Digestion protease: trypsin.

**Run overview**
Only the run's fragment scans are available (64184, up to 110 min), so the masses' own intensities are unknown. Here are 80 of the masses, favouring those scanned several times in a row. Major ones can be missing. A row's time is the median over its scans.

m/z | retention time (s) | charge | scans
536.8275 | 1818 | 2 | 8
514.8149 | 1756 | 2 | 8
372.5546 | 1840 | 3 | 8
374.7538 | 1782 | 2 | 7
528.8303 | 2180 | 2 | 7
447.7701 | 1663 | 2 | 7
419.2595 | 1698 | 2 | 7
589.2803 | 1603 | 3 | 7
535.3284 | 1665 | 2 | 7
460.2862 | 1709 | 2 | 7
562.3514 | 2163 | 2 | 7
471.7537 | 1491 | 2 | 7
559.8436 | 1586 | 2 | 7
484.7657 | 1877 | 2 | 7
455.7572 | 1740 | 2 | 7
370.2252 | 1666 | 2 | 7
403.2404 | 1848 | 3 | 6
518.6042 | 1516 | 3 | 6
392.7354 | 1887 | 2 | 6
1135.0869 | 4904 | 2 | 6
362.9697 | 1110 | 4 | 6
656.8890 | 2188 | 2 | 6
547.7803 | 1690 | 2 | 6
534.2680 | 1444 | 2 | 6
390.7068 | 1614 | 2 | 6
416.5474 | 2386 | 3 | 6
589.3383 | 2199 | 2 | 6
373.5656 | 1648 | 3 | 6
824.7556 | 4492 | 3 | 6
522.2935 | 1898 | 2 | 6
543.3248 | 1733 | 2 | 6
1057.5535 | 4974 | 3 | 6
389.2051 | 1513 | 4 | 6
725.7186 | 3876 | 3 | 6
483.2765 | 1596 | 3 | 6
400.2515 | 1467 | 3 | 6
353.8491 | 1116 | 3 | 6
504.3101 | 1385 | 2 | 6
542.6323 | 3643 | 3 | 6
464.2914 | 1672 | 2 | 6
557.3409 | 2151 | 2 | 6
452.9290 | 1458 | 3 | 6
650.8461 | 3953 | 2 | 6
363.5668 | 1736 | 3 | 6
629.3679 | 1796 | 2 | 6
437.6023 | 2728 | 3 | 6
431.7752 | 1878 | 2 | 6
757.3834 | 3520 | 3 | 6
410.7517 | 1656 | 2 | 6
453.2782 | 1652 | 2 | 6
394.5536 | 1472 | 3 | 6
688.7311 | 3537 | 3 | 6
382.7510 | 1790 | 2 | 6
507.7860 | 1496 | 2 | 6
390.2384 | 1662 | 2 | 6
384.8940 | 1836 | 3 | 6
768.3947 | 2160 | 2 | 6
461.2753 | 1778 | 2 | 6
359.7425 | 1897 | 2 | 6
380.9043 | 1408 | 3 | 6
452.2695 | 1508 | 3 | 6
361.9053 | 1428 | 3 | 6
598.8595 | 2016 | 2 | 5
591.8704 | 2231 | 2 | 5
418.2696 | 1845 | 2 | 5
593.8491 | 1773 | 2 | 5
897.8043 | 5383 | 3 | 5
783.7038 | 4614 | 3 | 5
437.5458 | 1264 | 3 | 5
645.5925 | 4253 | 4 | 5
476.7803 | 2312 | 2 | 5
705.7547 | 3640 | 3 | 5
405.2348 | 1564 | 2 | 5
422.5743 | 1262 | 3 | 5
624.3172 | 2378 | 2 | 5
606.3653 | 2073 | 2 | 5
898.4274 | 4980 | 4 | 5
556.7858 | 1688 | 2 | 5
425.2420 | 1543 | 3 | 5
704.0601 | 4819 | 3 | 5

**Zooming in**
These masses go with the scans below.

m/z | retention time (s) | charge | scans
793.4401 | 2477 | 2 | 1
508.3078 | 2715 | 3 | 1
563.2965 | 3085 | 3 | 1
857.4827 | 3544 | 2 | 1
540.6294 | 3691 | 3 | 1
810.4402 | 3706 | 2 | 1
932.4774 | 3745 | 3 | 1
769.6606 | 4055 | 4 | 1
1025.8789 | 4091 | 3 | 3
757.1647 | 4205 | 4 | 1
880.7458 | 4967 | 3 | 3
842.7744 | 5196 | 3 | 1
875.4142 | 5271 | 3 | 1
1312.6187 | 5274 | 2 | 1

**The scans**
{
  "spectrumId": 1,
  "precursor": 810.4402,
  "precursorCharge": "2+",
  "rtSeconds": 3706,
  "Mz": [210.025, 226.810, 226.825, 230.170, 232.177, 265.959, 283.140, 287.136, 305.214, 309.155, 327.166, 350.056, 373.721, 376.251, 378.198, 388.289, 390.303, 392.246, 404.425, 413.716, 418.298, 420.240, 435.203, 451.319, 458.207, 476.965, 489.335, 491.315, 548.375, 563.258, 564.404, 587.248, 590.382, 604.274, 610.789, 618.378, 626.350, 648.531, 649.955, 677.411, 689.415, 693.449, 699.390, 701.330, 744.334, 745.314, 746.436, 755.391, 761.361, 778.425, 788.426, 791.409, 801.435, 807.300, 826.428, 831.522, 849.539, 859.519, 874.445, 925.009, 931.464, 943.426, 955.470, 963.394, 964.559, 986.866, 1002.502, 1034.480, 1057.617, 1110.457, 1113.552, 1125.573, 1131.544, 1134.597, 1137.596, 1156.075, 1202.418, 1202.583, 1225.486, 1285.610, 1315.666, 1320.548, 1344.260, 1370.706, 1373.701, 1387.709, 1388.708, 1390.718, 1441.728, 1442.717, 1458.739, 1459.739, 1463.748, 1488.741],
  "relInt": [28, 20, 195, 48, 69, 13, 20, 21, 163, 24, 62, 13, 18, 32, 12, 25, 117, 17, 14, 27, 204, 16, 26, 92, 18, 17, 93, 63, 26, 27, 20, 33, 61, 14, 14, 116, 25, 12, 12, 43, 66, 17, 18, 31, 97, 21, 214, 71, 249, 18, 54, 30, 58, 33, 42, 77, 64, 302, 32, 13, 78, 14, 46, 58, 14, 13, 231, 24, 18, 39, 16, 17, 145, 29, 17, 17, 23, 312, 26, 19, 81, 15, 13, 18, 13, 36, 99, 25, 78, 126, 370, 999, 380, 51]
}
Peak identities: y3 435.203; y4 563.258; y6 761.361; y7 874.445; y8 931.464; y9 1002.502; y10 1131.544; y11 1202.583; b1 418.298; b2 489.335; b3 618.378; b4 689.415; b5 746.436; b6 859.519; b8 1057.617; y2-NH3 287.136; y6-NH3 744.334; a1 390.303; a3 590.382; a6 831.522; prec-H2O²⁺ 801.435; int. PTQ-H2O 309.155; int. PTQ 327.166; int. PTQM 458.207; int. PTQME 587.248; intact tag 305.214
Likeliest peptide: (+304.21)-LAEAGIPTQMER (prob. 99%)

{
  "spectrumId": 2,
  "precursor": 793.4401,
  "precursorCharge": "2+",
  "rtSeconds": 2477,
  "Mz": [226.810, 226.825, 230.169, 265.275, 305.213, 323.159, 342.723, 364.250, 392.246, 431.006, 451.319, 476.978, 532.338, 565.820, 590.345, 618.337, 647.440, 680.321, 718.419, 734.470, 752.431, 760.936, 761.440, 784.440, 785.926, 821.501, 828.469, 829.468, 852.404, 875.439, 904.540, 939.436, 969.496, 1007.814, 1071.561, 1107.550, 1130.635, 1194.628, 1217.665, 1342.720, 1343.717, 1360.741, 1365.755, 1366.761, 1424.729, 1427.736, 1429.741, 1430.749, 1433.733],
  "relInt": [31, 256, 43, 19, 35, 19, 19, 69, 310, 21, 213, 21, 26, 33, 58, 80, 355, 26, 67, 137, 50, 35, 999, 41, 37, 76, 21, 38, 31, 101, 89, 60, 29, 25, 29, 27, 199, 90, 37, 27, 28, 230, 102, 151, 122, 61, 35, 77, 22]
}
Peak identities: y1 451.319; y3 647.440; y4 734.470; y5 821.501; y8 1194.628; b1 392.246; b3 618.337; b5 852.404; b6 939.436; y6-CH4SO 904.540; y8-CH4SO 1130.635; b6-CH4SO 875.439; b8-CH4SO 1071.561; a1 364.250; a3 590.345; prec-CH4SO²⁺ 761.440; prec-H2O²⁺ 784.440; intact tag 305.213
Likeliest peptide: (+304.21)-SPEM(+15.99)SSPVK(+304.21) (prob. 99%)

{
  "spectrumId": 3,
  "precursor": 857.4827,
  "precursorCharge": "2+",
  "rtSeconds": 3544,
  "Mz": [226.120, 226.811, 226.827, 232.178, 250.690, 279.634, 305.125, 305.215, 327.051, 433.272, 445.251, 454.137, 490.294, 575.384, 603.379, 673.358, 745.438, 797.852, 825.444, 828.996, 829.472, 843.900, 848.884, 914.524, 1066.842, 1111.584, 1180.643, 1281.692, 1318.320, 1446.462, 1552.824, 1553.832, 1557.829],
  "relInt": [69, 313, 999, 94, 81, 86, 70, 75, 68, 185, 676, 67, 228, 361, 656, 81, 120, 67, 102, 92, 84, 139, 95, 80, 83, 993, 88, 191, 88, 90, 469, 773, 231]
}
Peak identities: y4 445.251; y6 673.358; y10 1111.584; y12 1281.692; b1 433.272; b2 490.294; b3 603.379; a3 575.384; int. PQ 226.120; intact tag 305.215
Likeliest peptide: (+304.21)-QGIPQNVIDAAQR (prob. 90%)

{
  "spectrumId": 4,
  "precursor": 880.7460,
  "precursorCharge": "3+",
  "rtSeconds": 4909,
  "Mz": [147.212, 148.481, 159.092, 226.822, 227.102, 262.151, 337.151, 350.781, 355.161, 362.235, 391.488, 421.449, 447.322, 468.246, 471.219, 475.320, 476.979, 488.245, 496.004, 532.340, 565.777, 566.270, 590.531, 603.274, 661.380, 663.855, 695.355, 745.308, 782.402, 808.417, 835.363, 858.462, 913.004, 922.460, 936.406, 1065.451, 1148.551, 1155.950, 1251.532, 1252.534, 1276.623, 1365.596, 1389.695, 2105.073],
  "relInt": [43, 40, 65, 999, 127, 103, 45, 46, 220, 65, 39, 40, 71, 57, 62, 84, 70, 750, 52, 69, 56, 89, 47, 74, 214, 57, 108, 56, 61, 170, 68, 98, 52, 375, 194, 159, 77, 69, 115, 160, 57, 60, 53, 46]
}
Peak identities: y2 262.151; y4 488.245; y5 603.274; y7 835.363; y8 936.406; y9 1065.451; y10 1251.532; b1 362.235; b2 475.320; b3 532.340; b4 661.380; b5 808.417; b6 922.460; b8 1148.551; b9 1276.623; b10 1389.695; y4-NH3 471.219; b6-CH4SO 858.462; a2 447.322; int. PE 227.102; int. PEQ-H2O 337.151; int. PEQ 355.161; int. PEQL 468.246; Imm-W 159.092; y10 13C 1252.534
Likeliest peptide: (+304.21)-GLGEM(+15.99)NPEQLWETTMDPESR (prob. 99%)

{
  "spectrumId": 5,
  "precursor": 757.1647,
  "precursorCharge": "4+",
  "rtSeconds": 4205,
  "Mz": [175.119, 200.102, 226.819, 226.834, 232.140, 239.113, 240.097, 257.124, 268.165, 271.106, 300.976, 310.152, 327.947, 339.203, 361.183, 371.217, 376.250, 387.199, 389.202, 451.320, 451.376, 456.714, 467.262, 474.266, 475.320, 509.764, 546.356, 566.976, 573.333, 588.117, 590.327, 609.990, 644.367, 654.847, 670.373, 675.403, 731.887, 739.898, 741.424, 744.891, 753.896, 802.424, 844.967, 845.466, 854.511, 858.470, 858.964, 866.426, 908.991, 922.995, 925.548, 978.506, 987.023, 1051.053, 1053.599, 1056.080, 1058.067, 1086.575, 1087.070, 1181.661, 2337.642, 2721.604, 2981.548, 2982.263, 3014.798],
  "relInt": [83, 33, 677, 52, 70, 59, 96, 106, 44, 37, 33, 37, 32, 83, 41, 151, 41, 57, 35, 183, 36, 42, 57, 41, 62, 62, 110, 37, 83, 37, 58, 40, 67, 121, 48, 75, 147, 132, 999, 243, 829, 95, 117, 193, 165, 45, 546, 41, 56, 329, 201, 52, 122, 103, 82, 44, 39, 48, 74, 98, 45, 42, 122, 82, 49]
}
Peak identities: y1 175.119; y2 232.140; y3 361.183; y4 474.266; y5 573.333; y6 644.367; y7 741.424; y7²⁺ 371.217; y8 854.511; y9 925.548; y10 1053.599; y11 1181.661; b1 376.250; b2 475.320; b3 546.356; b4 675.403; b8²⁺ 590.327; b9²⁺ 654.847; b11²⁺ 753.896; b12²⁺ 802.424; b13²⁺ 858.964; b14²⁺ 922.995; b15²⁺ 987.023; b16²⁺ 1051.053; b17²⁺ 1086.575; b11-H2O²⁺ 744.891; b15-NH3²⁺ 978.506; int. QA 200.102; int. QQ 257.124; int. PAV 268.165; int. PIQ 339.203; int. PIQQ 467.262; b17²⁺ 13C 1087.070
Likeliest peptide: (+304.21)-AVAEQGYREPTPIQQQAIPAVLEGR (prob. 99%)

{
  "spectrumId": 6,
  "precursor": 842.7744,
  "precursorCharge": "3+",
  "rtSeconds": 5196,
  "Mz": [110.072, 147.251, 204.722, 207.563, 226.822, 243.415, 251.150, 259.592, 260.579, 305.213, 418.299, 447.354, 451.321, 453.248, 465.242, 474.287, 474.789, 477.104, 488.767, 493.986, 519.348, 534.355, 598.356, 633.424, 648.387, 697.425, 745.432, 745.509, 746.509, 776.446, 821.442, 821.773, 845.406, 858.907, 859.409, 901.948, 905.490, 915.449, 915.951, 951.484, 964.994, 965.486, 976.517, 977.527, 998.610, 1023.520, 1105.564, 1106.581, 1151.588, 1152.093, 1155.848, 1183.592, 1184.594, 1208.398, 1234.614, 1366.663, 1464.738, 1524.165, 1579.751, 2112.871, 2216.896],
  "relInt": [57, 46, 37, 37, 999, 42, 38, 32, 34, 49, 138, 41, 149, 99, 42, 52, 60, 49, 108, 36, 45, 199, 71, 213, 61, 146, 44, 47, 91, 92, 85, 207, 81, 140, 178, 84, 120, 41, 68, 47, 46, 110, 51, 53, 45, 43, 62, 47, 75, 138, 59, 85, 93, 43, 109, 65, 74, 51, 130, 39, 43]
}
Peak identities: y1 451.321; y2 598.356; y3 697.425; y5²⁺ 474.287; b1 418.299; b2 519.348; b3 648.387; b4 776.446; b5 905.490; b7 1105.564; b8 1234.614; b10 1464.738; b11 1579.751; b12²⁺ 858.907; b13²⁺ 915.449; b14²⁺ 964.994; y2-CH4SO 534.355; y3-CH4SO 633.424; y4-CH4SO 746.509; prec-CH4SO³⁺ 821.442; Imm-H 110.072; intact tag 305.213; y5²⁺ 13C 474.789; prec-CH4SO³⁺ 13C 821.773; b12²⁺ 13C 859.409; b13²⁺ 13C 915.951
Likeliest peptide: (+304.21)-ITEQEAQ(+0.98)EMVDHLVM(+15.99)K(+304.21) (prob. 98%)

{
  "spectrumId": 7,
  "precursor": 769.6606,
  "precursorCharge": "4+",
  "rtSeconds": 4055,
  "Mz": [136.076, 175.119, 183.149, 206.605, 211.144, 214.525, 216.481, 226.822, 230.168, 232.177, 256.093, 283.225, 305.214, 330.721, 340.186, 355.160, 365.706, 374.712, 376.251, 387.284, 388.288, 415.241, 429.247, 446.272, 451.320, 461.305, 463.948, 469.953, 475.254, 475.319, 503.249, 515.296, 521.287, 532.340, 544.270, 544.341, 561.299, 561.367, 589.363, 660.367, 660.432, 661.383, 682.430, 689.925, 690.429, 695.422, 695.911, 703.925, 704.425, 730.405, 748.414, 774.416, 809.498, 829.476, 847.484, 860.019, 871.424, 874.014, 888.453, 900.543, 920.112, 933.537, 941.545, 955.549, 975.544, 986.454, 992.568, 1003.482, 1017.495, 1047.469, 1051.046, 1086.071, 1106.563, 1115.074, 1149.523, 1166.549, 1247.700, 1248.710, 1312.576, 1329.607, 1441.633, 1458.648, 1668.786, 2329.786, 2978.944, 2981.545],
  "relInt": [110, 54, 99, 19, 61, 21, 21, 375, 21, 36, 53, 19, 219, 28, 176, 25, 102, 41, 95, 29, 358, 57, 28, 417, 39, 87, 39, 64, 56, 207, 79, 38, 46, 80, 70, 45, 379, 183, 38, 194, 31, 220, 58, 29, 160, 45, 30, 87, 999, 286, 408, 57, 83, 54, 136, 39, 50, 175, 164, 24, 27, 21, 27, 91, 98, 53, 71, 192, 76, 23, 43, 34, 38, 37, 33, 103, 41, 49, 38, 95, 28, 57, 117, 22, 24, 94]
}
Peak identities: y1 175.119; y4 446.272; y5 561.299; y6 660.367; y7 774.416; y8 888.453; y9 1003.482; y10 1166.549; y11 1329.607; y12 1458.648; y14 1668.786; y15²⁺ 1051.046; y16²⁺ 1115.074; b1 376.251; b2 475.319; b3 532.340; b4 661.383; b5 748.414; b6 847.484; b7 975.544; b8²⁺ 704.425; b10²⁺ 809.498; b11²⁺ 874.014; b12²⁺ 955.549; y4-NH3 429.247; y5-NH3 544.270; y8-NH3 871.424; y9-NH3 986.454; y10-NH3 1149.523; y11-NH3 1312.576; y12-NH3 1441.633; y16-NH3²⁺ 1106.563; b5-H2O 730.405; b6-H2O 829.476; b8-H2O²⁺ 695.422; b8-NH3²⁺ 695.911; b14-NH3²⁺ 1086.071; int. PL-CO 183.149; int. PL 211.144; int. PLE 340.186; int. PLEY 503.249; int. QK(+304.21) 561.367; int. VQK(+304.21) 660.432; Imm-Y 136.076; intact tag 305.214
Likeliest peptide: (+304.21)-AVGESVQK(+304.21)PLEYYDNNVN(+0.98)GTLR (prob. 99%)

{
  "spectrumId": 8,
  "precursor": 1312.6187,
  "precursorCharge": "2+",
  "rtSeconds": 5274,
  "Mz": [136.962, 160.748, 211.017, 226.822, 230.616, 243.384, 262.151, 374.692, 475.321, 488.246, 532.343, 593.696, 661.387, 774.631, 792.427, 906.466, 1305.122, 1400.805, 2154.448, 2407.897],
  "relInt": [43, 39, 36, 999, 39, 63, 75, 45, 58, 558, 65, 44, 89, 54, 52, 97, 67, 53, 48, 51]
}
Compared with scan 4, the neutral mass is about 15.99 Da lighter. Shared peaks include that scan's b2, b3, b4, y2 and y4. Moved by the same mass: that scan's b5 to 792.427, b6 to 906.466.
Peak identities: y2 262.151; y4 488.246; b2 475.321; b3 532.343; b4 661.387; b5 792.427; b6 906.466
Likeliest peptide: (+304.21)-GLGEMNPEQLWETTMDPESR (prob. 90%)

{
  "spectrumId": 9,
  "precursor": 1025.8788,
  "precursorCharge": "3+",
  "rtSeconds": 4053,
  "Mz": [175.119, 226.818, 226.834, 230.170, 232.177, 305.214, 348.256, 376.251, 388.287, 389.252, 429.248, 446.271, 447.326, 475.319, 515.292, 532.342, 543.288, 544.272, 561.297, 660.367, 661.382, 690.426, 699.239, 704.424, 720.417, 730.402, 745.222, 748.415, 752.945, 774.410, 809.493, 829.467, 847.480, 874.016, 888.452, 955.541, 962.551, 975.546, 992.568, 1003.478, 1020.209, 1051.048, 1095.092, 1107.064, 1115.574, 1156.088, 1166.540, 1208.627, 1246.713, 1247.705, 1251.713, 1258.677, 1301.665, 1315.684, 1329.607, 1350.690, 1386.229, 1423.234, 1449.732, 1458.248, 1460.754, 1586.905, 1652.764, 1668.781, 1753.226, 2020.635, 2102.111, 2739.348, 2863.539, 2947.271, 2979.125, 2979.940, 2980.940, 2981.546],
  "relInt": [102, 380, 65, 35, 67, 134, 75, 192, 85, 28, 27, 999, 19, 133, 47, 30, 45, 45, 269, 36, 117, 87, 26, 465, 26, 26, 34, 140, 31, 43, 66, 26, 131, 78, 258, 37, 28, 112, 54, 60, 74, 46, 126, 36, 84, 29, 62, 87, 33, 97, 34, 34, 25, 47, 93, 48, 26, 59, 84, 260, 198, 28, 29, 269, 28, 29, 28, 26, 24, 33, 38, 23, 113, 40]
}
Same neutral mass as scan 7, in a different charge state and at about the same time. The peaks in common include that scan's y6, y7, y8, y9, y10, y11, y14 and y15²⁺.
Peak identities: y1 175.119; y3 389.252; y4 446.271; y5 561.297; y6 660.367; y7 774.410; y8 888.452; y9 1003.478; y10 1166.540; y11 1329.607; y14 1668.781; y15²⁺ 1051.048; y21²⁺ 1350.690; b1 376.251; b2 475.319; b3 532.342; b4 661.382; b5 748.415; b6 847.480; b7 975.546; b8²⁺ 704.424; b9²⁺ 752.945; b10²⁺ 809.493; b11²⁺ 874.016; b12²⁺ 955.541; b16²⁺ 1208.627; b18²⁺ 1315.684; y4-NH3 429.248; y5-H2O 543.288; y5-NH3 544.272; y17-NH3²⁺ 1156.088; b5-H2O 730.402; b6-H2O 829.467; a1 348.256; a2 447.326; a5 720.417; prec-NH3³⁺ 1020.209; intact tag 305.214
Likeliest peptide: (+304.21)-AVGESVQK(+304.21)PLEYYDNNVN(+0.98)GTLR (prob. 99%)

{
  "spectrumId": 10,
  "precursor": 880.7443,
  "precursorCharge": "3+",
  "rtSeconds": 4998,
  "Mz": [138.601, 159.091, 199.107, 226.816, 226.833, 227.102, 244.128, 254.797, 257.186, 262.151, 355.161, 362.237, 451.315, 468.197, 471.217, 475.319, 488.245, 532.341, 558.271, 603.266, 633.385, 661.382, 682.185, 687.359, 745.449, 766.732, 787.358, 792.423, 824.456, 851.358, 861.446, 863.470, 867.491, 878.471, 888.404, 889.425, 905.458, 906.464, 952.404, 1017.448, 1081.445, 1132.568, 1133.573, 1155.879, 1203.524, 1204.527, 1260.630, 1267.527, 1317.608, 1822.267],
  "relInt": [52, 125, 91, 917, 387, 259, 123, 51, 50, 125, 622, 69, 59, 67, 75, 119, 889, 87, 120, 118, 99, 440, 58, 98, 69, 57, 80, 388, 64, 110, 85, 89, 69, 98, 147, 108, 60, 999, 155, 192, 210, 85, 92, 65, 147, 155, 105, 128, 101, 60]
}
The same precursor as scan 4. A modification may sit on another residue here, which would move the fragments between the two sites. Shared peaks include scan 4's b1, b2, b3, b4, y2, y4 and y5.
Peak identities: y2 262.151; y4 488.245; y5 603.266; y7 851.358; y8 952.404; y9 1081.445; y10 1267.527; b1 362.237; b2 475.319; b3 532.341; b4 661.382; b5 792.423; b6 906.464; b8 1132.568; b9 1260.630; y4-NH3 471.217; y7-CH4SO 787.358; y8-CH4SO 888.404; y8-NH3²⁺ 468.197; y9-CH4SO 1017.448; y10-CH4SO 1203.524; a4 633.385; a6 878.471; int. PE-CO 199.107; int. PE 227.102; int. PEQ 355.161; Imm-W 159.091; b8 13C 1133.573; y10-CH4SO 13C 1204.527
Likeliest peptide: (+304.21)-GLGEMNPEQLWETTM(+15.99)DPESR (prob. 99%)

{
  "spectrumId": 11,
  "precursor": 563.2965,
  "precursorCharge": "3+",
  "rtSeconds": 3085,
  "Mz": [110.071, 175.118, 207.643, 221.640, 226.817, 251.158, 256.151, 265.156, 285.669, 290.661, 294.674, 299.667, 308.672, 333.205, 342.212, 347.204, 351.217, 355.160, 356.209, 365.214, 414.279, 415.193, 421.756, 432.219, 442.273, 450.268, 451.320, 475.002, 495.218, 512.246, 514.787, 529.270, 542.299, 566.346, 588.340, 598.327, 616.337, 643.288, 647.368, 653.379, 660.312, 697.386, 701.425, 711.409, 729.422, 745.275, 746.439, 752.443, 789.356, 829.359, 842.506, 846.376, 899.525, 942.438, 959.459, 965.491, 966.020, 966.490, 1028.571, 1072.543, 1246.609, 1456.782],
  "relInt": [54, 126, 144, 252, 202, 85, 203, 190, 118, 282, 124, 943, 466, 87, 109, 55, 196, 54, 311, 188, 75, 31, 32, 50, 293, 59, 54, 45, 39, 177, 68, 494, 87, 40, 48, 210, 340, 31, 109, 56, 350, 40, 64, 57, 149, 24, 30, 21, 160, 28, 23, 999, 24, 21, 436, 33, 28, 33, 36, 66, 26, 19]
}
Peak identities: y1 175.118; y3 432.219; y4 529.270; y5 660.312; y6 789.356; y7 846.376; y8 959.459; y9 1072.543; y11 1246.609; b1 442.273; b1²⁺ 221.640; b2²⁺ 265.156; b3 616.337; b3²⁺ 308.672; b4 729.422; b4²⁺ 365.214; b5 842.506; b5²⁺ 421.756; b6 899.525; b6²⁺ 450.268; b7 1028.571; b7²⁺ 514.787; y3-NH3 415.193; y4-NH3 512.246; y5-NH3 643.288; y8-NH3 942.438; b2-H2O²⁺ 256.151; b3-H2O 598.327; b3-H2O²⁺ 299.667; b4-H2O 711.409; b4-H2O²⁺ 356.209; a1 414.279; a3 588.340; a4 701.425; int. PQE 355.160; Imm-H 110.071
Likeliest peptide: (+304.21)-HSSLLGEMPQER (prob. 99%)
Looks chimeric with: (+304.21)-GVEGVTSVSDK(+304.21)/3 at m/z 562.66, with y1 451.320; y2 566.346; b4 647.368; y3 653.379; b5 746.439; y4 752.443

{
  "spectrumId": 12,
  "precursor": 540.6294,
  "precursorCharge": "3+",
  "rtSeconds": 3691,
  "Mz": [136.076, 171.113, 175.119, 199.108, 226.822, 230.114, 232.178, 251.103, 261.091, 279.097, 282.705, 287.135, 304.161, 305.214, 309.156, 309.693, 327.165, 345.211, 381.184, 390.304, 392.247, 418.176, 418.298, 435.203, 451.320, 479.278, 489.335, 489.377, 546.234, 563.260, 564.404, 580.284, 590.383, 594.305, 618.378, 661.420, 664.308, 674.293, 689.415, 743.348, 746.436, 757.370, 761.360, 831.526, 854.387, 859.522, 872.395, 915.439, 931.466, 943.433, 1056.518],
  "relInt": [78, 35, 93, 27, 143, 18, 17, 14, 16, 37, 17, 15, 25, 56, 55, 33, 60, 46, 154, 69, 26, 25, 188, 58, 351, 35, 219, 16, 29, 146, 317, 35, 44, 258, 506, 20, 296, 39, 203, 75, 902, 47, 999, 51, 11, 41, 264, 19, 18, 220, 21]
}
The same neutral mass as scan 1, at another charge and at about the same time. Recurring here: scan 1's b3, b4, b5, b6, y3, y4, y6 and y8.
Peak identities: y1 175.119; y2 304.161; y3 435.203; y4 563.260; y5 664.308; y6 761.360; y6²⁺ 381.184; y8 931.466; b1 418.298; b2 489.335; b3 618.378; b4 689.415; b5 746.436; b6 859.522; y2-NH3 287.135; y3-NH3 418.176; y4-NH3 546.234; y6-H2O 743.348; a1 390.304; a3 590.383; a4 661.420; a6 831.526; int. GI 171.113; int. PT 199.108; int. TQ 230.114; int. ME 261.091; int. PTQ-H2O 309.156; int. PTQ 327.165; intact tag 305.214
Likeliest peptide: (+304.21)-LAEAGIPTQMER (prob. 99%)
Looks chimeric with: (+304.21)-SSDYDAIIK(+304.21)/3 at m/z 540.64, with y1 451.320; b2 479.278; y2 564.404; b3 594.305; b4 757.370; b5 872.395; b6 943.433; b7 1056.518

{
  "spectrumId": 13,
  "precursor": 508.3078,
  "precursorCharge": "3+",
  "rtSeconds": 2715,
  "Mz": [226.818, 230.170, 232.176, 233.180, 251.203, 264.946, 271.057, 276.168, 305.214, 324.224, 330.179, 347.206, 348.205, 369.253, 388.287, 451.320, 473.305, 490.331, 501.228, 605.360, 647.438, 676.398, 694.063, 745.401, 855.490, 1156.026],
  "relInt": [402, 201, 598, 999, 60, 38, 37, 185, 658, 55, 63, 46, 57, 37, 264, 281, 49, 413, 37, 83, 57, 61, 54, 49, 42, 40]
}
Peak identities: y1 451.320; y3 647.438; y3²⁺ 324.224; b4 605.360; b5 676.398; intact tag 305.214
Likeliest peptide: (+304.21)-ASAAAEAPVK(+304.21) (prob. 60%)

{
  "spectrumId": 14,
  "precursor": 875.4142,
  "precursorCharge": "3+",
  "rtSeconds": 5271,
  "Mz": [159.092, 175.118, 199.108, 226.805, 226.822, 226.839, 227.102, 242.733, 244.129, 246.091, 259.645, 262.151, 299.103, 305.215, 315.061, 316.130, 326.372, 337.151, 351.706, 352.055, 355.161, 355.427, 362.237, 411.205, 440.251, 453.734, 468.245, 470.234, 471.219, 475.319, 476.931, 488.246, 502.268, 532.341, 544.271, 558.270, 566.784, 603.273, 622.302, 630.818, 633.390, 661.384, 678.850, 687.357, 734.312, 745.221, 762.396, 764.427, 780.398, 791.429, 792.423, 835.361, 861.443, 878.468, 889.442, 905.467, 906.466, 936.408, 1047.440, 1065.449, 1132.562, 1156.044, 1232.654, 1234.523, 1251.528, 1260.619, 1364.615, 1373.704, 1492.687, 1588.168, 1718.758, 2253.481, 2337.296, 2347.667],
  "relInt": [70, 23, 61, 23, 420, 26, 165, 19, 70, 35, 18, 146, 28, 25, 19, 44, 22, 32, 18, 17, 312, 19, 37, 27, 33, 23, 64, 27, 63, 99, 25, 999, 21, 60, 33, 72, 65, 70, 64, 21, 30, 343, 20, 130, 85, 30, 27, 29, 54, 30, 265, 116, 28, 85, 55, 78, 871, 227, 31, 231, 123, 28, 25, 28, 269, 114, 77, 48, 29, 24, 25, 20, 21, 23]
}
Same neutral mass as scan 8, at another charge and at about the same time. Recurring here: scan 8's b2, b3, b4, b5, b6, y2 and y4.
Peak identities: y1 175.118; y2 262.151; y4 488.246; y5 603.273; y6 734.312; y7 835.361; y8 936.408; y9 1065.449; y10 1251.528; y11 1364.615; y14 1718.758; b1 362.237; b2 475.319; b3 532.341; b4 661.384; b5 792.423; b6 906.466; b8 1132.562; b9 1260.619; b10 1373.704; y4-H2O 470.234; y4-NH3 471.219; y9-H2O 1047.440; b6-NH3 889.442; a4 633.390; a5 764.427; a6 878.468; int. PE-CO 199.108; int. PE 227.102; int. MN 246.091; int. WE 316.130; int. PEQ-H2O 337.151; int. PEQ 355.161; int. PEQL 468.245; Imm-W 159.092; intact tag 305.215
Likeliest peptide: (+304.21)-GLGEMNPEQLWETTMDPESR (prob. 99%)

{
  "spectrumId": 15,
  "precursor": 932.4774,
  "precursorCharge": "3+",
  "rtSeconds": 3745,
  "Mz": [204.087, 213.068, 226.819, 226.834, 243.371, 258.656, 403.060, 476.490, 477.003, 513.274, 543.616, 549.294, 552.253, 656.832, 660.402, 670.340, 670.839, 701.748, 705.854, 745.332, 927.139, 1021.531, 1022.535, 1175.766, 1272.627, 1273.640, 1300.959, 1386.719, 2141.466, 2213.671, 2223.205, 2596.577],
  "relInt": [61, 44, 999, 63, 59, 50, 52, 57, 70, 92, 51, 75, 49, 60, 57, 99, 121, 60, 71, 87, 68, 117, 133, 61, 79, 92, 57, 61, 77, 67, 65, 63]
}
Peak identities: y9 1021.531; y11 1272.627; b3 660.402; b6²⁺ 513.274; b9²⁺ 670.340; b10²⁺ 705.854; b9²⁺ 13C 670.839; y9 13C 1022.535; y11 13C 1273.640
Likeliest peptide: (+304.21)-QINNHNANEAINHGFALVTEER (prob. 90%)

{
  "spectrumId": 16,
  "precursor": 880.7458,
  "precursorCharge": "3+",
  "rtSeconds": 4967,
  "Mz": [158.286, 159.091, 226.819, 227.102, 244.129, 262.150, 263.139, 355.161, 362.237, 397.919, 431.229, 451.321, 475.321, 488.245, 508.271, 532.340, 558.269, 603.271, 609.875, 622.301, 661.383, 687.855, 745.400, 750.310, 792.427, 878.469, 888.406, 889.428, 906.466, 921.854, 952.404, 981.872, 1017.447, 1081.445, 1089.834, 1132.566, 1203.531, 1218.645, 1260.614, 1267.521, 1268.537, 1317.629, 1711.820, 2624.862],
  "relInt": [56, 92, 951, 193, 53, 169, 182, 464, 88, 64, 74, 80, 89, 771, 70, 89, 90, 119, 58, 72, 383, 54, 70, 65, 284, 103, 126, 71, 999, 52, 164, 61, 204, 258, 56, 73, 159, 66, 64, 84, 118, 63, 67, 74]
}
The same precursor as scan 4. A modification may sit on another residue here, which would move the fragments between the two sites. Shared peaks include scan 4's b1, b2, b3, b4, y2, y4 and y5.
Peak identities: y2 262.150; y4 488.245; y5 603.271; y6 750.310; y8 952.404; y9 1081.445; y10 1267.521; b1 362.237; b2 475.321; b3 532.340; b4 661.383; b5 792.427; b6 906.466; b8 1132.566; b9 1260.614; y8-CH4SO 888.406; y9-CH4SO 1017.447; y10-CH4SO 1203.531; b6-NH3 889.428; a6 878.469; int. PE 227.102; int. PEQ 355.161; Imm-W 159.091
Likeliest peptide: (+304.21)-GLGEMNPEQLWETTM(+15.99)DPESR (prob. 99%)

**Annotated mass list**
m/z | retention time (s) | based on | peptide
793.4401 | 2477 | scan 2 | (+304.21)-SPEM(+15.99)SSPVK(+304.21)
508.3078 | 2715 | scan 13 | (+304.21)-ASAAAEAPVK(+304.21) (uncertain)
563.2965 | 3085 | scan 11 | (+304.21)-HSSLLGEMPQER
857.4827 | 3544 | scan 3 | (+304.21)-QGIPQNVIDAAQR
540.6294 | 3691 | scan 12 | (+304.21)-LAEAGIPTQMER
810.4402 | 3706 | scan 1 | (+304.21)-LAEAGIPTQMER
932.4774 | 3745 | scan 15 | (+304.21)-QINNHNANEAINHGFALVTEER
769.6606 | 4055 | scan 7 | (+304.21)-AVGESVQK(+304.21)PLEYYDNNVN(+0.98)GTLR
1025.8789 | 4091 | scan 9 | (+304.21)-AVGESVQK(+304.21)PLEYYDNNVN(+0.98)GTLR
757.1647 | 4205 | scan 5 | (+304.21)-AVAEQGYREPTPIQQQAIPAVLEGR
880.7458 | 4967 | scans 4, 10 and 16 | (+304.21)-GLGEMNPEQLWETTM(+15.99)DPESR
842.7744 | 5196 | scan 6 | (+304.21)-ITEQEAQ(+0.98)EMVDHLVM(+15.99)K(+304.21)
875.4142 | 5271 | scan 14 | (+304.21)-GLGEMNPEQLWETTMDPESR
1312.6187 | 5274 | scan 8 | (+304.21)-GLGEMNPEQLWETTMDPESR